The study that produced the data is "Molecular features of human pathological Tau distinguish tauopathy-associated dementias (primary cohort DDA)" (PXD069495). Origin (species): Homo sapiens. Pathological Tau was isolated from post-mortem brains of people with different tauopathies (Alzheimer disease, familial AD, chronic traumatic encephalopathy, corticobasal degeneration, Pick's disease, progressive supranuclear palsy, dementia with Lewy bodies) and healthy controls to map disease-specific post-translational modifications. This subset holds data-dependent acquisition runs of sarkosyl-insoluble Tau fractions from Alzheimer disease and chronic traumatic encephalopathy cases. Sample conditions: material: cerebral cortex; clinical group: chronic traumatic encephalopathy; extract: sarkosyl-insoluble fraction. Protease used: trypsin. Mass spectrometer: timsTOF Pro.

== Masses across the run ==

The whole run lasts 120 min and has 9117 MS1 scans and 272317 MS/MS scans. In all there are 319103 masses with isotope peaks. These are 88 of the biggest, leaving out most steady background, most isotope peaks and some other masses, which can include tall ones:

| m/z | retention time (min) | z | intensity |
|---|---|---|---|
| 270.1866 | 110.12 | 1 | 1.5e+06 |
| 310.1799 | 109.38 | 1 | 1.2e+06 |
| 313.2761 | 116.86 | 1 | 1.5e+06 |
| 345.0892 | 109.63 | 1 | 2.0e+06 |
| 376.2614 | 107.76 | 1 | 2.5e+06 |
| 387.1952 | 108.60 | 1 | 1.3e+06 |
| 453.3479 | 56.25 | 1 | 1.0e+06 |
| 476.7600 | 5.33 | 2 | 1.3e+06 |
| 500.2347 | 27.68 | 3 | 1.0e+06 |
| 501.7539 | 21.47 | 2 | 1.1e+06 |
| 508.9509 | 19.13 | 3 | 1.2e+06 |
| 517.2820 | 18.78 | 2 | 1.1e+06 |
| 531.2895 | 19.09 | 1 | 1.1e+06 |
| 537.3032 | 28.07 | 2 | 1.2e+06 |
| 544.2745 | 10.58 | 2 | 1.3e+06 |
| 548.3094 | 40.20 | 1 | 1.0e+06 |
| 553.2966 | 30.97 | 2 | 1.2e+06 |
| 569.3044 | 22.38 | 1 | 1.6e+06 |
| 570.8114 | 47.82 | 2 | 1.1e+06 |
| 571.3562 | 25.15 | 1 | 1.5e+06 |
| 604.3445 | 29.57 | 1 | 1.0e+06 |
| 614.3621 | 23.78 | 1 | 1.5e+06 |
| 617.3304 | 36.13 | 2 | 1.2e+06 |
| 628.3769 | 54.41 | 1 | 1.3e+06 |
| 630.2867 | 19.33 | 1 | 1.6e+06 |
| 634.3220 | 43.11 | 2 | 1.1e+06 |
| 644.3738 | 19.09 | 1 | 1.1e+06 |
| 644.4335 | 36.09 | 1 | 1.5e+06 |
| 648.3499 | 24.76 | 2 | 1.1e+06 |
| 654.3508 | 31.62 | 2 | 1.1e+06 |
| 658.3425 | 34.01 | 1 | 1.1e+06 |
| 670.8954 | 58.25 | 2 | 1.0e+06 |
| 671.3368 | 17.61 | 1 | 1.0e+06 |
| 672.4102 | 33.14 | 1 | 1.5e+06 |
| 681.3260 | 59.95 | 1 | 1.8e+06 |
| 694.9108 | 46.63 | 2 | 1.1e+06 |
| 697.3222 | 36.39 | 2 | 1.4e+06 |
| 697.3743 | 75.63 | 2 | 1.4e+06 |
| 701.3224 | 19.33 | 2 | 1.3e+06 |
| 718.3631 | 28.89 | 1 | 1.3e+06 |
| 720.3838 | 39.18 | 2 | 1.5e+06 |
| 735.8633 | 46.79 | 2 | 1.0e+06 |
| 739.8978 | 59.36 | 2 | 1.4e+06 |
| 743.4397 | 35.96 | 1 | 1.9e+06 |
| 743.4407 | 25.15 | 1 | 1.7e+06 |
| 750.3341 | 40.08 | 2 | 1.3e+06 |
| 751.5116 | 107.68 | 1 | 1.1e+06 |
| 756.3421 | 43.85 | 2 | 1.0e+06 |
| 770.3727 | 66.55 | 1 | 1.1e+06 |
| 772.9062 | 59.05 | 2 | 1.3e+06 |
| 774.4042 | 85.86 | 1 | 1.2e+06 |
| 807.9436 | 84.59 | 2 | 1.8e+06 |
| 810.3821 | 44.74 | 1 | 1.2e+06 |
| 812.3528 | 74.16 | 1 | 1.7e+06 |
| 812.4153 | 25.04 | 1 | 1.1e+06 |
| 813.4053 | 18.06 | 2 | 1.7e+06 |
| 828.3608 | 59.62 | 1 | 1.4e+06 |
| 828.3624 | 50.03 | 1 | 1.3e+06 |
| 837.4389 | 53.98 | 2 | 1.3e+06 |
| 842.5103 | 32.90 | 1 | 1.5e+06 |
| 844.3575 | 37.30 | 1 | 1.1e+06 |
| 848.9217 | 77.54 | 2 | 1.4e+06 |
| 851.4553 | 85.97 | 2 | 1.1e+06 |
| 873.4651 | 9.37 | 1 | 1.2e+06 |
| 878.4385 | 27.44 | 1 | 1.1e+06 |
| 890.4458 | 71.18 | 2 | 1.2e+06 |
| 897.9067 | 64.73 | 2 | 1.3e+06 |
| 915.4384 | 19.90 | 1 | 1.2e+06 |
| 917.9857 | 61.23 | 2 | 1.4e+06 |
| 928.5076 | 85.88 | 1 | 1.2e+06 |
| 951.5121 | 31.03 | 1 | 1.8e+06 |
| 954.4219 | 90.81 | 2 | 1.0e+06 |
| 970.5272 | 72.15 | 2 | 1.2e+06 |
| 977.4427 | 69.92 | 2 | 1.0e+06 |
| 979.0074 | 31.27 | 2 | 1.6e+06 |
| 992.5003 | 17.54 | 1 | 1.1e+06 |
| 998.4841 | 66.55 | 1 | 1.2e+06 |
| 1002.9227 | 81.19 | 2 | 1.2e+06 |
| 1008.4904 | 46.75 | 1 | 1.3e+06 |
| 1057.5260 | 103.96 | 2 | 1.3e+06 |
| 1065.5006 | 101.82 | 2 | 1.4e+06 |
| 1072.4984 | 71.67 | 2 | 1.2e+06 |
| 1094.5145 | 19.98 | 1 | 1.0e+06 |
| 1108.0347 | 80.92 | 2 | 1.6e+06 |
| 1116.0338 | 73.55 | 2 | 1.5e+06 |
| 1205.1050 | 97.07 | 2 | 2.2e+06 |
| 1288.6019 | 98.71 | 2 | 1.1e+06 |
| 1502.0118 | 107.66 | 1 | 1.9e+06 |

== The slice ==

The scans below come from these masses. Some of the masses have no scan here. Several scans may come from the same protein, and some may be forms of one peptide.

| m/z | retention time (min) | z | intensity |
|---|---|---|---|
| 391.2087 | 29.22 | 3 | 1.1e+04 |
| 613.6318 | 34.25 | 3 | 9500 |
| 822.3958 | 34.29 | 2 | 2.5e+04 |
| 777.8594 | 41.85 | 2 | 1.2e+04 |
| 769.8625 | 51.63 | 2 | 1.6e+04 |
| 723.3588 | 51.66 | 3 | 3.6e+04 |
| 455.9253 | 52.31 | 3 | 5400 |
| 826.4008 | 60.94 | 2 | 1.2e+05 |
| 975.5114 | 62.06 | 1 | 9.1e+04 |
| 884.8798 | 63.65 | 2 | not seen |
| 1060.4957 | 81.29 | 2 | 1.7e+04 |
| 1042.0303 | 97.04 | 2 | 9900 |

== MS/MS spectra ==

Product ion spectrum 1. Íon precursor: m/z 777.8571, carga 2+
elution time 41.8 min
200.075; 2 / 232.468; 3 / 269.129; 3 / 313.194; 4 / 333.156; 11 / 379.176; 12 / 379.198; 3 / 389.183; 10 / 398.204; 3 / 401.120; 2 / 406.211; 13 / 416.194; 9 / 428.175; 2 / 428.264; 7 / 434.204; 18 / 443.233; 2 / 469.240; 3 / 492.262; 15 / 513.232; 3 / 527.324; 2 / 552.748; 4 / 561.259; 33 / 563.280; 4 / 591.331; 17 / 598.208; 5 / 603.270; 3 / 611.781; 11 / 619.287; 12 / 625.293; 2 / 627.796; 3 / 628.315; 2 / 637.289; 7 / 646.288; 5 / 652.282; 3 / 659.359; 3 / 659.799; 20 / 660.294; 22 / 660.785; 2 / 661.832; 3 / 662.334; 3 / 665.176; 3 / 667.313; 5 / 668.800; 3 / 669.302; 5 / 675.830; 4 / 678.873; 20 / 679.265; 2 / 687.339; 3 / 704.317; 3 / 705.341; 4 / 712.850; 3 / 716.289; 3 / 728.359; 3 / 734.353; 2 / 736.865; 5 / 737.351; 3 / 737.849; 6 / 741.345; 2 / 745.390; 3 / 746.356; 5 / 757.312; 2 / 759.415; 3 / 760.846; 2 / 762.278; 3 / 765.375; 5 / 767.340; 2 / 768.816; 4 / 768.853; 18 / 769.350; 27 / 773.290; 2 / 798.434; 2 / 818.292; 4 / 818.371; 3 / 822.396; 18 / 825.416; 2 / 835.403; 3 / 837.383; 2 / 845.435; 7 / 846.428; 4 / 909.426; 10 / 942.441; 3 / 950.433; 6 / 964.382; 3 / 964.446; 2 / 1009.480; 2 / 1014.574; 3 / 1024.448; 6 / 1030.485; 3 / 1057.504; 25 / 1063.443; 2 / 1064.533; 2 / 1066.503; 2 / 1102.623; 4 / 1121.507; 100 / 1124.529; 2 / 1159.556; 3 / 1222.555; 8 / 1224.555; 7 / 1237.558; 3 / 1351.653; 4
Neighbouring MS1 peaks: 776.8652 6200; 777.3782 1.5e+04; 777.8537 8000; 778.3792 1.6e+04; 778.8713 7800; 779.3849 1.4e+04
Ranked matches:
- FANTPDSGC(pam)VLGM(ox)R | near certain
Protein: ATP-dependent 6-phosphofructokinase, muscle type (PFKM, P08237)
Interpreted peaks: 333.156 = b3; 379.176 = y3; 406.211 = a4; 416.194 = b4-H2O; 428.175 = int NTPD; 428.264 = y4-CH4SO; 434.204 = b4; 492.262 = y4; 552.748 = y10-NH3^2+; 561.259 = y10^2+; 591.331 = y5; 603.270 = y11-NH3^2+; 611.781 = y11^2+; 646.288 = b6; 659.799 = y12-H2O^2+; 660.294 = y12-NH3^2+; 668.800 = y12^2+; 669.302 = y12^2+ 13C; 704.317 = y13^2+; 716.289 = b7-NH3; 765.375 = y6; 768.853 = precursor-H2O^2+; 769.350 = precursor-NH3^2+; 822.396 = y7; 845.435 = y8-CH4SO; 909.426 = y8; 964.382 = b9; 1024.448 = y9; 1057.504 = y10-CH4SO; 1063.443 = b10; 1121.507 = y10; 1222.555 = y11

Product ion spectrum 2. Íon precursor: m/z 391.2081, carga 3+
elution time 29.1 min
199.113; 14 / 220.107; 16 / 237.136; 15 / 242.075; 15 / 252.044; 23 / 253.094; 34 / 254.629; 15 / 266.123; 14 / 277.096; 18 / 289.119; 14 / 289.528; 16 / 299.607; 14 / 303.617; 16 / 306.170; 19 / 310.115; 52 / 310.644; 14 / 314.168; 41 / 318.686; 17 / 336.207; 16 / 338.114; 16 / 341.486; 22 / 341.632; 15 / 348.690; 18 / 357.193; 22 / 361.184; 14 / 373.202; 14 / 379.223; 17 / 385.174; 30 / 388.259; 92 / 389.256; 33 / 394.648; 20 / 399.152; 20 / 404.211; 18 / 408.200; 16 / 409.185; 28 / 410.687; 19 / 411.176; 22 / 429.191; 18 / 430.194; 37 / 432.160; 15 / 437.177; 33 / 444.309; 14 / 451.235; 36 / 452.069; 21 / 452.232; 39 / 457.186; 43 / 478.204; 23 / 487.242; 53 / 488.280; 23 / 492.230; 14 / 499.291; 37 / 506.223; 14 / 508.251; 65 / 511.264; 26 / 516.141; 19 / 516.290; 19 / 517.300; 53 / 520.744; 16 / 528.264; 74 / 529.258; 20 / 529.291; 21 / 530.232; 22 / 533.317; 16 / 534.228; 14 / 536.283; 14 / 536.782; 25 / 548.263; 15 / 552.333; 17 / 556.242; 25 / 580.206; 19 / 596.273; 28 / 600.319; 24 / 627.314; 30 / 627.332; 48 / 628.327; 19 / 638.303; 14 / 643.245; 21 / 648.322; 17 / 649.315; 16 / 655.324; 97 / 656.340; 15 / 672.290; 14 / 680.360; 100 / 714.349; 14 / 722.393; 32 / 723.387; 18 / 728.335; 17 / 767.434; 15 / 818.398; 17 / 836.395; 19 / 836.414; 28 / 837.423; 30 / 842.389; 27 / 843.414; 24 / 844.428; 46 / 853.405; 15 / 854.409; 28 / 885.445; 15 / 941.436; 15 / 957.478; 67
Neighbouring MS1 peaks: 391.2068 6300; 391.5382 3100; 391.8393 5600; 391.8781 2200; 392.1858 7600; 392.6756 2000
Ranked matches:
- VVHDGFEGLAK | near certain
Protein: ATP-dependent 6-phosphofructokinase, muscle type (PFKM, P08237) (or a close relative)
Interpreted peaks: 254.629 = b5^2+; 310.115 = int HDG; 336.207 = b3; 388.259 = y4; 409.185 = int VHDG; 451.235 = b4; 457.186 = int HDGF; 487.242 = y9^2+; 499.291 = y5-H2O; 508.251 = b5; 517.300 = y5; 528.264 = y10-NH3^2+; 536.782 = y10^2+; 627.332 = a6; 655.324 = b6; 818.398 = y8-H2O; 836.414 = y8; 837.423 = y8 13C

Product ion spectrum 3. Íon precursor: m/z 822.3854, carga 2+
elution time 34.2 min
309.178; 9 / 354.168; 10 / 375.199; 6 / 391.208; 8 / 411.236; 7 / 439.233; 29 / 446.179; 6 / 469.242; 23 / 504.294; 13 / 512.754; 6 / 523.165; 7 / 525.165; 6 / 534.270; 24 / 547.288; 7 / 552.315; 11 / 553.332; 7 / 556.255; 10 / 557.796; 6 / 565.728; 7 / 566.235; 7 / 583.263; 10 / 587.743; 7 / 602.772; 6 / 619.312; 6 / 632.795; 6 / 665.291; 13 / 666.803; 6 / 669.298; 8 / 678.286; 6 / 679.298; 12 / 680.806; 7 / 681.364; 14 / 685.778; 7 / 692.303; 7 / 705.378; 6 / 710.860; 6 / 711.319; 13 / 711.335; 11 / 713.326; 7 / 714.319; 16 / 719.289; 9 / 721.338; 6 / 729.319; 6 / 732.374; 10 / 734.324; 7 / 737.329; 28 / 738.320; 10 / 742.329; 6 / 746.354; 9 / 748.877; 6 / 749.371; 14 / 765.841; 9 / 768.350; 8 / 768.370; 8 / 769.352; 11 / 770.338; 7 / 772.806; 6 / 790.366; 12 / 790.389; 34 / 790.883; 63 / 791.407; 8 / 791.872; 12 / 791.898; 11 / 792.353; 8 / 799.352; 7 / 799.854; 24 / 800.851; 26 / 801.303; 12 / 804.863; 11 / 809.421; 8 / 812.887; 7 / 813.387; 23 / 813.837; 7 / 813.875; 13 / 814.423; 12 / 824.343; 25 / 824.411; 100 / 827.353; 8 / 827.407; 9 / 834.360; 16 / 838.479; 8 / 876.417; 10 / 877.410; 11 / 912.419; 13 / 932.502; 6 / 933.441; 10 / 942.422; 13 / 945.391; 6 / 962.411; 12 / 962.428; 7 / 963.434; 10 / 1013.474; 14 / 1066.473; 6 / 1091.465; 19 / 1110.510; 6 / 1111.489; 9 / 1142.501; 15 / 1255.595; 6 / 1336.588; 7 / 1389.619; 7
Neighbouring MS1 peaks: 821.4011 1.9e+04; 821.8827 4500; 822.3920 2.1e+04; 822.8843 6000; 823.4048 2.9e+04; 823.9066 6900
Ranked matches:
- LGHM(ox)QQGGSPTPFDR | near certain
Protein: ATP-dependent 6-phosphofructokinase, muscle type (PFKM, P08237)
Interpreted peaks: 391.208 = b4-CH4SO; 534.270 = y4; 566.235 = b5-NH3; 583.263 = b5; 669.298 = b13-NH3^2+; 711.319 = b6; 732.374 = y6; 737.329 = y13^2+; 765.841 = y14^2+; 768.350 = b7; 813.387 = precursor-H2O^2+; 813.875 = precursor-NH3^2+; 876.417 = y8; 933.441 = y9; 1110.510 = b11; 1336.588 = y12

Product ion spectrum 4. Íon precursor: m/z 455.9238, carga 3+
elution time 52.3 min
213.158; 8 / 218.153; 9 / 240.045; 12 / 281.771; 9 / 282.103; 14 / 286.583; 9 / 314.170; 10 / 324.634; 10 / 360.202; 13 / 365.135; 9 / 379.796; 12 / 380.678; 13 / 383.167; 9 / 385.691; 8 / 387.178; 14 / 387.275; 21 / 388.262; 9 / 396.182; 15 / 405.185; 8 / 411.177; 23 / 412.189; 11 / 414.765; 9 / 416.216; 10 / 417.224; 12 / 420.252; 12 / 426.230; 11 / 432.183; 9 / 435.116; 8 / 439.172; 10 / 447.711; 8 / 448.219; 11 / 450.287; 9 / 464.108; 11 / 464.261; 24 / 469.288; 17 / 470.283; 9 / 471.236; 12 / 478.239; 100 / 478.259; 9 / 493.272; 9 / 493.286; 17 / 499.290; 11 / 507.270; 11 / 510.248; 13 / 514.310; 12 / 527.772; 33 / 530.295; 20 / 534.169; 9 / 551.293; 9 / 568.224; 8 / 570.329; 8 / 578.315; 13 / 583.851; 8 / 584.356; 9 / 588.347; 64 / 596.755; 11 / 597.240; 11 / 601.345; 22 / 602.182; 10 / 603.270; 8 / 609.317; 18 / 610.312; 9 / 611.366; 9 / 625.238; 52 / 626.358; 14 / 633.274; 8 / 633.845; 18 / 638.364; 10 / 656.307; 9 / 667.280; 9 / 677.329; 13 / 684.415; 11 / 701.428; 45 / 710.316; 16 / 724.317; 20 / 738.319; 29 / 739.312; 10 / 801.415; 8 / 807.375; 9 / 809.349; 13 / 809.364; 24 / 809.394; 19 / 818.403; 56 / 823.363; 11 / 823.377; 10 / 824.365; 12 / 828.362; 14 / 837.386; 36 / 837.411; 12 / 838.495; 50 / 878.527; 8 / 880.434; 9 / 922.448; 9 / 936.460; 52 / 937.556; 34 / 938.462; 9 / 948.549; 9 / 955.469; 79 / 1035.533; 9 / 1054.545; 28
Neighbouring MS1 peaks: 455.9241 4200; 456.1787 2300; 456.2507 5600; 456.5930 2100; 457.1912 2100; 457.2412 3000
Ranked matches:
- VLVVHD(-h2o)GFEGLAK | toss-up
- VLVVHDGFE(-h2o)GLAK | long shot
The site of the modification is ambiguous.
Protein: ATP-dependent 6-phosphofructokinase, muscle type (PFKM, P08237)
Interpreted peaks, taking the likeliest candidate: 213.158 = b2; 218.153 = y2; 388.262 = y4; 439.172 = int HD(-h2o)GF; 478.239 = y9^2+; 499.290 = y5-H2O; 527.772 = y10^2+; 633.845 = y12^2+; 818.403 = y8; 955.469 = y9; 1035.533 = b10; 1054.545 = y10

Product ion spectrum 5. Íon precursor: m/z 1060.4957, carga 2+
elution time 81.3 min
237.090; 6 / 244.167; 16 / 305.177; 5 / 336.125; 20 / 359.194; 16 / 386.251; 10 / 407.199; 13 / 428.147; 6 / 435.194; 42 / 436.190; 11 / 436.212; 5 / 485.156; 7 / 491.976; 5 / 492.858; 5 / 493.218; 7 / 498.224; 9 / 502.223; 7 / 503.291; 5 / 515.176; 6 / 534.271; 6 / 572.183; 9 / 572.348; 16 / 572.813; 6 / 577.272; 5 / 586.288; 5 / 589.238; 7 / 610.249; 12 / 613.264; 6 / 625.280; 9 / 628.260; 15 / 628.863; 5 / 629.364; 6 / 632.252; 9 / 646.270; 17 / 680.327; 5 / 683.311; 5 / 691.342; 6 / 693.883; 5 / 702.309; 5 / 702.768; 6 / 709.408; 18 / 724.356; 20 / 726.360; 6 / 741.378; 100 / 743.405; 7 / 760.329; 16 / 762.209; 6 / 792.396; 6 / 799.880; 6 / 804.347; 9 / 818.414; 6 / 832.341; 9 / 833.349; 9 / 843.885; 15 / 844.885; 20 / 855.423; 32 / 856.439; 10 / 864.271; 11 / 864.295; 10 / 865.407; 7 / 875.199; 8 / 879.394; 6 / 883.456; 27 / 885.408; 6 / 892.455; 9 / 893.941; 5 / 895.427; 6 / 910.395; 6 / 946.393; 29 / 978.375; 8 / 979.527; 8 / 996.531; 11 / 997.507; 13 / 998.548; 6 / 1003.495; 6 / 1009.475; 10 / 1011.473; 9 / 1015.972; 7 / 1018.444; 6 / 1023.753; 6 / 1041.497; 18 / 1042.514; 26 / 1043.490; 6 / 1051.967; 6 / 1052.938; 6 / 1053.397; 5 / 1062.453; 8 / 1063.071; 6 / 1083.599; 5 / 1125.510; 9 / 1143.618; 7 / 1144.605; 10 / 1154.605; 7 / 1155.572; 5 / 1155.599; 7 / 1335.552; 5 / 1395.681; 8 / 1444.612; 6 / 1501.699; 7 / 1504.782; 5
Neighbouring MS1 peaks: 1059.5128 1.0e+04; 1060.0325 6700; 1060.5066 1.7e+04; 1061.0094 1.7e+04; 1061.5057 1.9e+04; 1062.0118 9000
Ranked matches:
- (pyro)-QEEDSYEIFIC(pam)HANVIR | very likely
Protein: Serine/threonine-protein phosphatase PGAM5, mitochondrial (PGAM5, Q96HS1)
Interpreted peaks: 485.156 = b4; 572.183 = b5; 572.348 = y5; 709.408 = y6; 818.414 = y13^2+; 864.295 = b7; 883.456 = y7; 979.527 = y8-NH3; 996.531 = y8; 1051.967 = precursor-NH3^2+; 1143.618 = y9

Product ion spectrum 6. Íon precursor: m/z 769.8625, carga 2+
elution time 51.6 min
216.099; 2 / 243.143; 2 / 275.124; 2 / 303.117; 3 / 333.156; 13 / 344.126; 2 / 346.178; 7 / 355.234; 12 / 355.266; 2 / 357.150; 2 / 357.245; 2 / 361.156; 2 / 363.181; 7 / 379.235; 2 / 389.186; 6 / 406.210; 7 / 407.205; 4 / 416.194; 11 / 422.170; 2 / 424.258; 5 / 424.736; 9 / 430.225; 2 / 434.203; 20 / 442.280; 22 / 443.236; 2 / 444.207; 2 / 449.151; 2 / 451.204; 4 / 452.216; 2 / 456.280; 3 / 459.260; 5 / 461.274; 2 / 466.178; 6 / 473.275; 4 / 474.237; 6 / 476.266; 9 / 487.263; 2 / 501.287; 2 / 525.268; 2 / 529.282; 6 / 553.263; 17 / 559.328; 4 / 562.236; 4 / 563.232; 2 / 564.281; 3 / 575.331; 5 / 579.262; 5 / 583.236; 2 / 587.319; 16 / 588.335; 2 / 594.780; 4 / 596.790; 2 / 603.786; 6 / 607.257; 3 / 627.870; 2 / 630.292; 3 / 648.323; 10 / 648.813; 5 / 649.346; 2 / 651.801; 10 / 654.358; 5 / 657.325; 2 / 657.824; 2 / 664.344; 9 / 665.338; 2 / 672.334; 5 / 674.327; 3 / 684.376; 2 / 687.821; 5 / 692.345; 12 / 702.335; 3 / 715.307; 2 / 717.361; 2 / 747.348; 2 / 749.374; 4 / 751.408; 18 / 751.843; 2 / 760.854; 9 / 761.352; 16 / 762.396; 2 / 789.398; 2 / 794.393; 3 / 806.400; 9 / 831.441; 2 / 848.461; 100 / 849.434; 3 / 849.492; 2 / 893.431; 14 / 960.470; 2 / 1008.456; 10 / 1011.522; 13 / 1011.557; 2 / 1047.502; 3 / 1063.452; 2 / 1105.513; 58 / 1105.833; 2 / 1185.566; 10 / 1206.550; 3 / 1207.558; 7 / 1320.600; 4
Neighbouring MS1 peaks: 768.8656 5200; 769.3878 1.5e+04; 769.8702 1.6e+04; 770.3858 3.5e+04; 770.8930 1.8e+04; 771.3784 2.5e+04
Against scan 1, this peptide measures about 15.99 Da lighter. Recurring here: that scan's b3, b4 and b10. Moved by the same mass: scan 1's y3 to 363.181, y4 to 476.266, y5 to 575.331, y6 to 749.374, y7 to 806.400.
Ranked matches:
- FANTPDSGC(pam)VLGMR | near certain
Protein: ATP-dependent 6-phosphofructokinase, muscle type (PFKM, P08237)
Interpreted peaks: 333.156 = b3; 363.181 = y3; 406.210 = a4; 416.194 = b4-H2O; 434.203 = b4; 476.266 = y4; 553.263 = y10^2+; 575.331 = y5; 594.780 = y11-H2O^2+; 603.786 = y11^2+; 651.801 = y12-H2O^2+; 687.821 = y13-NH3^2+; 715.307 = b7-H2O; 749.374 = y6; 760.854 = precursor-H2O^2+; 761.352 = precursor-NH3^2+; 806.400 = y7; 893.431 = y8; 1008.456 = y9; 1063.452 = b10; 1105.513 = y10; 1206.550 = y11; 1320.600 = y12

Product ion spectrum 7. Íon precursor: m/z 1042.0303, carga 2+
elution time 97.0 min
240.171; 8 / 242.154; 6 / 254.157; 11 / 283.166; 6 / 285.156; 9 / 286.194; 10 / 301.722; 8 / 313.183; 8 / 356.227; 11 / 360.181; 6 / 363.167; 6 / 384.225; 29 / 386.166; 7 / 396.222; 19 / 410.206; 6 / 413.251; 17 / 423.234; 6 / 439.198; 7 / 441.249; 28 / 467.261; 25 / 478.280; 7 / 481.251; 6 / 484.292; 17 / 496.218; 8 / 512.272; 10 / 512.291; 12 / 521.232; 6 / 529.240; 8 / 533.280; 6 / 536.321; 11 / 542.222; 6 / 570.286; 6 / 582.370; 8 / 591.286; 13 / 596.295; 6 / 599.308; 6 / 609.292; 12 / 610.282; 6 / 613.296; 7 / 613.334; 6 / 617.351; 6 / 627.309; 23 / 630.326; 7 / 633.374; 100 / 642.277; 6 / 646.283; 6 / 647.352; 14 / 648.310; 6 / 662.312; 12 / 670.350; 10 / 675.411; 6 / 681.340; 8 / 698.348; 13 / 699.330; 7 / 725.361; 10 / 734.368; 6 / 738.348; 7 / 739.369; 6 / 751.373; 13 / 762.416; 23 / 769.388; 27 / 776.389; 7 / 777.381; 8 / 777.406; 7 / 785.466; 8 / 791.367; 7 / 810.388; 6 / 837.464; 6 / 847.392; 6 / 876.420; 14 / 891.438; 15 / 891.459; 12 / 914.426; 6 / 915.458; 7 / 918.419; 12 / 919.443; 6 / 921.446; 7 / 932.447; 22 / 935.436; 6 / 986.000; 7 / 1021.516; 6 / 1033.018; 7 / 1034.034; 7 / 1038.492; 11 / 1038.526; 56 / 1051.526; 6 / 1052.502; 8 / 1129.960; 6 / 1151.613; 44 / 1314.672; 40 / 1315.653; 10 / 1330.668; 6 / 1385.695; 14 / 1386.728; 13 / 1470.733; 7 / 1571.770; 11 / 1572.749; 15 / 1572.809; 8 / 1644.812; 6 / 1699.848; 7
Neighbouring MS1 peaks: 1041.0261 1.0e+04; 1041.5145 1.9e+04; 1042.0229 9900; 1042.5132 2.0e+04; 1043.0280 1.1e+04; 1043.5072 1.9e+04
Ranked matches:
- AGLAAGADAAYIFEEPFTIR | near certain
Protein: ATP-dependent 6-phosphofructokinase, muscle type (PFKM, P08237)
Interpreted peaks: 242.154 = b3; 313.183 = b4; 356.227 = a5; 384.225 = b5; 413.251 = a6; 423.234 = b6-H2O; 441.249 = b6; 484.292 = a7; 512.291 = b7; 536.321 = y4; 609.292 = b8-H2O; 627.309 = b8; 633.374 = y5; 670.350 = a9; 698.348 = b9; 751.373 = b10-H2O; 762.416 = y6; 769.388 = b10; 777.381 = y13-H2O^2+; 891.459 = y7; 914.426 = b11-H2O; 921.446 = y17^2+; 932.447 = b11; 1033.018 = precursor-H2O^2+; 1038.526 = y8; 1151.613 = y9; 1314.672 = y10; 1385.695 = y11; 1571.770 = y13; 1699.848 = y15

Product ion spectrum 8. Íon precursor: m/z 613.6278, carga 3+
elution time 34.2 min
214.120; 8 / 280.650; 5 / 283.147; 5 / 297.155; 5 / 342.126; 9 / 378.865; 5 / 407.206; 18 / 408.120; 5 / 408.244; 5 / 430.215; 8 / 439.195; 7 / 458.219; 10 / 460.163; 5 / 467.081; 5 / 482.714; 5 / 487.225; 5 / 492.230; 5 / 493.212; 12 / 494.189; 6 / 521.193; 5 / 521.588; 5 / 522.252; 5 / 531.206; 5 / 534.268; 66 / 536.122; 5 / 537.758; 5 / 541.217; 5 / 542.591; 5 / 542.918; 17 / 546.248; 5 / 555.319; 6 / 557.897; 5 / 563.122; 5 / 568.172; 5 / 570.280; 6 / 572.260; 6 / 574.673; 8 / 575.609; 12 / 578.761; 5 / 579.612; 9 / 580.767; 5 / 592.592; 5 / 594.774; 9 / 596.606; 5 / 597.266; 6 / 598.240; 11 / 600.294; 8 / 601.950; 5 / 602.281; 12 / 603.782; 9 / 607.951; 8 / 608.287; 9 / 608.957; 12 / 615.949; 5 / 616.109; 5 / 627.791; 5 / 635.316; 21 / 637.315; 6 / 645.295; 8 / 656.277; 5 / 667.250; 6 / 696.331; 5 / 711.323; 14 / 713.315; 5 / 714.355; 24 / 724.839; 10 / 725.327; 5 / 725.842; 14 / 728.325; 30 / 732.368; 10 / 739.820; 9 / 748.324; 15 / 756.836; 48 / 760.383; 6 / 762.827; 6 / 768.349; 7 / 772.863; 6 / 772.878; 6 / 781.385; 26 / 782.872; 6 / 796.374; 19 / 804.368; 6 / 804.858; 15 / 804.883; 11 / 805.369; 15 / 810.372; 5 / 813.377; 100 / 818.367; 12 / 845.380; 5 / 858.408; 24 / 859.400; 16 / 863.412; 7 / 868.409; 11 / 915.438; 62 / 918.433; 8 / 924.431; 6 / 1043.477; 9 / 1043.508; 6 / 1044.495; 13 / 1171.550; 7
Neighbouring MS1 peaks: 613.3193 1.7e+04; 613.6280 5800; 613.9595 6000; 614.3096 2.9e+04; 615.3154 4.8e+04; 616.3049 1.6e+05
Ranked matches:
- NVLGHM(ox)QQGGS(-h2o)PTPFDR | very likely
Protein: ATP-dependent 6-phosphofructokinase, muscle type (PFKM, P08237)
Interpreted peaks: 214.120 = b2; 342.126 = int GHM(ox); 458.219 = y9^2+; 482.714 = b9-NH3^2+; 522.252 = y10^2+; 534.268 = y4; 541.217 = int HM(ox)QQ; 542.591 = y15^3+; 575.609 = y16^3+; 607.951 = precursor-NH3^3+; 608.287 = precursor-NH3^3+ 13C; 635.316 = y5; 696.331 = y13-CH4SO^2+; 714.355 = y6-H2O; 724.839 = y14-CH4SO^2+; 728.325 = y13^2+; 732.368 = y6; 748.324 = y14-NH3^2+; 756.836 = y14^2+; 796.374 = b7; 804.368 = y15-H2O^2+; 804.858 = y15-NH3^2+; 813.377 = y15^2+; 858.408 = y8; 915.438 = y9; 924.431 = b8; 1043.477 = y10; 1043.508 = b11-CH4SO; 1171.550 = y11

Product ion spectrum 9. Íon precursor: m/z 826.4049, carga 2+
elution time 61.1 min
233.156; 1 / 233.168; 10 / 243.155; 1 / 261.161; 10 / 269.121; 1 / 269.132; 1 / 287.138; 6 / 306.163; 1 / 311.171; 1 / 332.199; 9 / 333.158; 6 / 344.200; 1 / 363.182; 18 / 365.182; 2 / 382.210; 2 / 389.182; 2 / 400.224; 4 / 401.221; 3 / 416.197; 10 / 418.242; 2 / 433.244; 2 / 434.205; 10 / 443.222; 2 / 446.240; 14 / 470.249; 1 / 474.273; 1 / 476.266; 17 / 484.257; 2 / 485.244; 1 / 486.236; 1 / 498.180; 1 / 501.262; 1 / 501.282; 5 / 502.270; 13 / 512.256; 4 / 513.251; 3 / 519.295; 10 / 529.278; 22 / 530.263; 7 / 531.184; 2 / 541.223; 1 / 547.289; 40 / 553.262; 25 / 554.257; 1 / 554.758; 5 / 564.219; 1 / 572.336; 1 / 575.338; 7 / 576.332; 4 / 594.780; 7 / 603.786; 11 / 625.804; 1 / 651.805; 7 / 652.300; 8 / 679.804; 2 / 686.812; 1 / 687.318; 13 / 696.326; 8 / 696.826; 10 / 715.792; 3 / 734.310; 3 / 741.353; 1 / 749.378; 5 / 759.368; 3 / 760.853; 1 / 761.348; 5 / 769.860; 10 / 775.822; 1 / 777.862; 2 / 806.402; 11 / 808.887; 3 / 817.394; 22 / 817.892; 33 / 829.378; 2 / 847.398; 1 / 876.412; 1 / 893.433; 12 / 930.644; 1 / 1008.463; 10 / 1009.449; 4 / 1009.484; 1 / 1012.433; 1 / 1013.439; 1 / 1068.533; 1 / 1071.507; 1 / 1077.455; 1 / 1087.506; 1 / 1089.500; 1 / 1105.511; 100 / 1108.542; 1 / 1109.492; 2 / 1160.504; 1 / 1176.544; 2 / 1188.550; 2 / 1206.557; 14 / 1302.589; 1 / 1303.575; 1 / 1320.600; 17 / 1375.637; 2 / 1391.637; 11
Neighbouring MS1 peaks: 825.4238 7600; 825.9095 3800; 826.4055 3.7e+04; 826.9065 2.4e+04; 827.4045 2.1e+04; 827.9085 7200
Against scan 6, this peptide measures about 113.08 Da heavier. The peaks in common include that scan's y7, y8, y9, y10, y10^2+, y11, y11^2+ and y12. Moved by the same mass: that scan's b3 to 446.240 (b4 here), b4 to 547.289 (b5 here), b10 to 1176.544 (b11 here).
Ranked matches:
- IFANTPDSGC(pam)VLGMR | near certain
Protein: ATP-dependent 6-phosphofructokinase, muscle type (PFKM, P08237)
Interpreted peaks: 233.168 = a2; 261.161 = b2; 287.138 = int ANT; 306.163 = y2; 332.199 = b3; 333.158 = int FAN; 363.182 = y3; 401.221 = int VLGM; 418.242 = a4; 434.205 = int FANT; 446.240 = b4; 476.266 = y4; 519.295 = a5; 529.278 = b5-H2O; 530.263 = b5-NH3; 531.184 = int PDSGC(pam); 547.289 = b5; 553.262 = y10^2+; 575.338 = y5; 594.780 = y11-H2O^2+; 603.786 = y11^2+; 651.805 = y12-H2O^2+; 652.300 = y12-NH3^2+; 687.318 = y13-H2O^2+; 696.326 = y13^2+; 696.826 = y13^2+ 13C; 741.353 = b7-H2O; 749.378 = y6; 759.368 = b7; 760.853 = y14-H2O^2+; 761.348 = y14-NH3^2+; 769.860 = y14^2+; 806.402 = y7; 817.394 = precursor-H2O^2+; 817.892 = precursor-NH3^2+; 829.378 = b8-NH3; 876.412 = y8-NH3; 893.433 = y8; 1008.463 = y9; 1077.455 = b10; 1087.506 = y10-H2O; 1105.511 = y10; 1176.544 = b11; 1188.550 = y11-H2O; 1206.557 = y11; 1302.589 = y12-H2O; 1303.575 = y12-NH3; 1320.600 = y12; 1391.637 = y13

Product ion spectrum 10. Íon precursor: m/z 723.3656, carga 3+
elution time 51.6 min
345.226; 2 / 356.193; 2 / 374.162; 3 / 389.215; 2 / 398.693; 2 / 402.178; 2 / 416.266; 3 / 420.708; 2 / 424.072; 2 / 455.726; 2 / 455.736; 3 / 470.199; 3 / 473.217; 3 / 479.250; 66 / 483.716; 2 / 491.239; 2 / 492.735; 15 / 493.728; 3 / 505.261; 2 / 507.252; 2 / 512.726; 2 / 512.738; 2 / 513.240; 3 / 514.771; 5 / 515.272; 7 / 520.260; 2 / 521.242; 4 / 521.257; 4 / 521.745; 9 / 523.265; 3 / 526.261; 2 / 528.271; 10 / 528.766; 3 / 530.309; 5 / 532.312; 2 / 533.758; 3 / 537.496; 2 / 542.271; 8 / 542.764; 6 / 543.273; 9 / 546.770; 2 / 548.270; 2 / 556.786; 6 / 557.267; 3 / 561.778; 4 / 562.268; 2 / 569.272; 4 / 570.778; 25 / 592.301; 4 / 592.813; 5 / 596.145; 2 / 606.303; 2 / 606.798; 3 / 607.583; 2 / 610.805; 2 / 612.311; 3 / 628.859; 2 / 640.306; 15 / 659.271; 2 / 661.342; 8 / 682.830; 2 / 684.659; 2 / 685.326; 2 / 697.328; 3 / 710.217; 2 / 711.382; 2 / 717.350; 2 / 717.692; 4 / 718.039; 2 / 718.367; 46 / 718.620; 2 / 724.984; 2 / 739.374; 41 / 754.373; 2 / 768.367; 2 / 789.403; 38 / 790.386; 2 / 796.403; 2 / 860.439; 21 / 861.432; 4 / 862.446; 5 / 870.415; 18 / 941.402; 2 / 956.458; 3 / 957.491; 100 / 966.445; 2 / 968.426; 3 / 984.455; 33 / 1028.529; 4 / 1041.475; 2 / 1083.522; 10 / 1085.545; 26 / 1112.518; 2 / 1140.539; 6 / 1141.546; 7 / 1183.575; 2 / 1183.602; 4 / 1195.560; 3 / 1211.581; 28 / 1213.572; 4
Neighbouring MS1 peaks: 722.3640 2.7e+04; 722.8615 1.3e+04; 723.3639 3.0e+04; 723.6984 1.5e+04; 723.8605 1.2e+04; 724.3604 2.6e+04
Ranked matches:
- SGSHTVAVMNVGAPAAGMNAAVR | near certain
Protein: ATP-dependent 6-phosphofructokinase, muscle type (PFKM, P08237)
Interpreted peaks: 345.226 = y3; 356.193 = int NAAV; 402.178 = int MNVG; 416.266 = y4; 470.199 = b5; 479.250 = y10^2+; 492.735 = b10^2+; 514.771 = y11^2+; 530.309 = y5; 533.758 = b11-NH3^2+; 542.271 = b11^2+; 543.273 = y12^2+; 561.778 = b12-H2O^2+; 562.268 = b12-NH3^2+; 569.272 = b6; 570.778 = b12^2+; 592.813 = y13^2+; 606.303 = b13^2+; 612.311 = a7; 640.306 = b7; 661.342 = y6; 711.382 = a8; 717.350 = precursor-H2O^3+; 717.692 = precursor-NH3^3+; 718.367 = y7; 739.374 = b8; 754.373 = b17^2+; 789.403 = y8; 860.439 = y9; 870.415 = b9; 956.458 = a10; 957.491 = y10; 966.445 = b10-H2O; 984.455 = b10; 1028.529 = y11; 1083.522 = b11; 1085.545 = y12; 1140.539 = b12; 1141.546 = b12 13C; 1211.581 = b13

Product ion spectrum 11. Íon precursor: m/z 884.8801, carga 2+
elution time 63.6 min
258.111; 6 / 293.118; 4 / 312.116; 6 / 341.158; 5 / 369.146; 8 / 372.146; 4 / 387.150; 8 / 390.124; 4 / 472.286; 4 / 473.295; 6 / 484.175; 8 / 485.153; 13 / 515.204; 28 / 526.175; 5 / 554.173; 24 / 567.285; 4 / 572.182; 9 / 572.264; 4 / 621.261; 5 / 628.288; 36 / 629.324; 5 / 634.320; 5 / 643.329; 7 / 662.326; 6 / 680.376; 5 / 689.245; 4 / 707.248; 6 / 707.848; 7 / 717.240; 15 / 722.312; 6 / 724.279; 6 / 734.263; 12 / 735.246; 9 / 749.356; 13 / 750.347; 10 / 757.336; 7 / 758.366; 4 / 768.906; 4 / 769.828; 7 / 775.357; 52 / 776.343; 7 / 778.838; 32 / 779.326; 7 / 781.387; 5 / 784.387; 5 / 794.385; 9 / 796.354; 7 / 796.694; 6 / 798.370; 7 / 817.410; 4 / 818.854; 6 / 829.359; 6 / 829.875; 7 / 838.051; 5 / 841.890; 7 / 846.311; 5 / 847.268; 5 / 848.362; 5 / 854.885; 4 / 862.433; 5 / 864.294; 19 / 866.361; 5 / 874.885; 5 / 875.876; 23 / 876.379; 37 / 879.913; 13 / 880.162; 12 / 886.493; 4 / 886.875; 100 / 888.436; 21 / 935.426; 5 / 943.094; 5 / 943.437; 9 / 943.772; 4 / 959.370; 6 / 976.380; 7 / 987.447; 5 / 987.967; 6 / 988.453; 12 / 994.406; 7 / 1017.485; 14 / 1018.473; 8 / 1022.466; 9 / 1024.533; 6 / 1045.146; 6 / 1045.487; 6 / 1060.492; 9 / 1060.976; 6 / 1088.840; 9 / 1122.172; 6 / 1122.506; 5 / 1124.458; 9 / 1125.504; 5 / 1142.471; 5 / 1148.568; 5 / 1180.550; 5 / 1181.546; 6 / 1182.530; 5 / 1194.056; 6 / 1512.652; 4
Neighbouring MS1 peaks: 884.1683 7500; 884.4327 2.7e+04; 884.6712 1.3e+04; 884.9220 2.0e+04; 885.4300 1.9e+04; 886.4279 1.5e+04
Ranked matches:
- QEEDSYEIFIC(pam)HAN | near certain
Protein: Serine/threonine-protein phosphatase PGAM5, mitochondrial (PGAM5, Q96HS1)
Interpreted peaks: 258.111 = b2; 341.158 = y3; 369.146 = b3-H2O; 387.150 = b3; 484.175 = b4-H2O; 485.153 = b4-NH3; 515.204 = y4; 572.182 = b5-NH3; 572.264 = int FIC(pam)H; 628.288 = y5; 734.263 = b6-H2O; 735.246 = b6-NH3; 775.357 = y6; 818.854 = b13^2+; 864.294 = b7-NH3; 875.876 = precursor-H2O^2+; 876.379 = precursor-H2O^2+ 13C; 888.436 = y7; 976.380 = b8-H2O; 994.406 = b8; 1017.485 = y8; 1180.550 = y9; 1181.546 = y9 13C

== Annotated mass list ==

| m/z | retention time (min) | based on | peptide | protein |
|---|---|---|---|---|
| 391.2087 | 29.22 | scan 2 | VVHDGFEGLAK | PFKM (or a close relative) |
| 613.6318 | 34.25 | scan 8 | NVLGHM(ox)QQGGS(-h2o)PTPFDR | PFKM |
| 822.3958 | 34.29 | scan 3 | LGHM(ox)QQGGSPTPFDR | PFKM |
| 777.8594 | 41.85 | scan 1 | FANTPDSGC(pam)VLGM(ox)R | PFKM |
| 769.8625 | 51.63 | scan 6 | FANTPDSGC(pam)VLGMR | PFKM |
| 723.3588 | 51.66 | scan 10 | SGSHTVAVMNVGAPAAGMNAAVR | PFKM |
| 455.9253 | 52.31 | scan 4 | VLVVHD(-h2o)GFEGLAK (site uncertain) | PFKM |
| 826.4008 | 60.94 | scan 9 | IFANTPDSGC(pam)VLGMR | PFKM |
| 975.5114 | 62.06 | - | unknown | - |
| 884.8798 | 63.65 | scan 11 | QEEDSYEIFIC(pam)HAN | PGAM5 |
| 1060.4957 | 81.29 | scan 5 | (pyro)-QEEDSYEIFIC(pam)HANVIR | PGAM5 |
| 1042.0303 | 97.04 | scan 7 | AGLAAGADAAYIFEEPFTIR | PFKM |

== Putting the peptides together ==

- Scans 1, 2, 3, 4, 6, 7, 8, 9 and 10: 8 peptides of ATP-dependent 6-phosphofructokinase, muscle type (PFKM, P08237). These scans cover residues 398-420, 433-445, 584-603, 657-673 and 700-714 of its 780 residues. 1 of the peptides could also come from a close relative.
- Scans 5 and 11: 2 peptides of Serine/threonine-protein phosphatase PGAM5, mitochondrial (PGAM5, Q96HS1). These scans cover residues 219-235 of its 289 residues.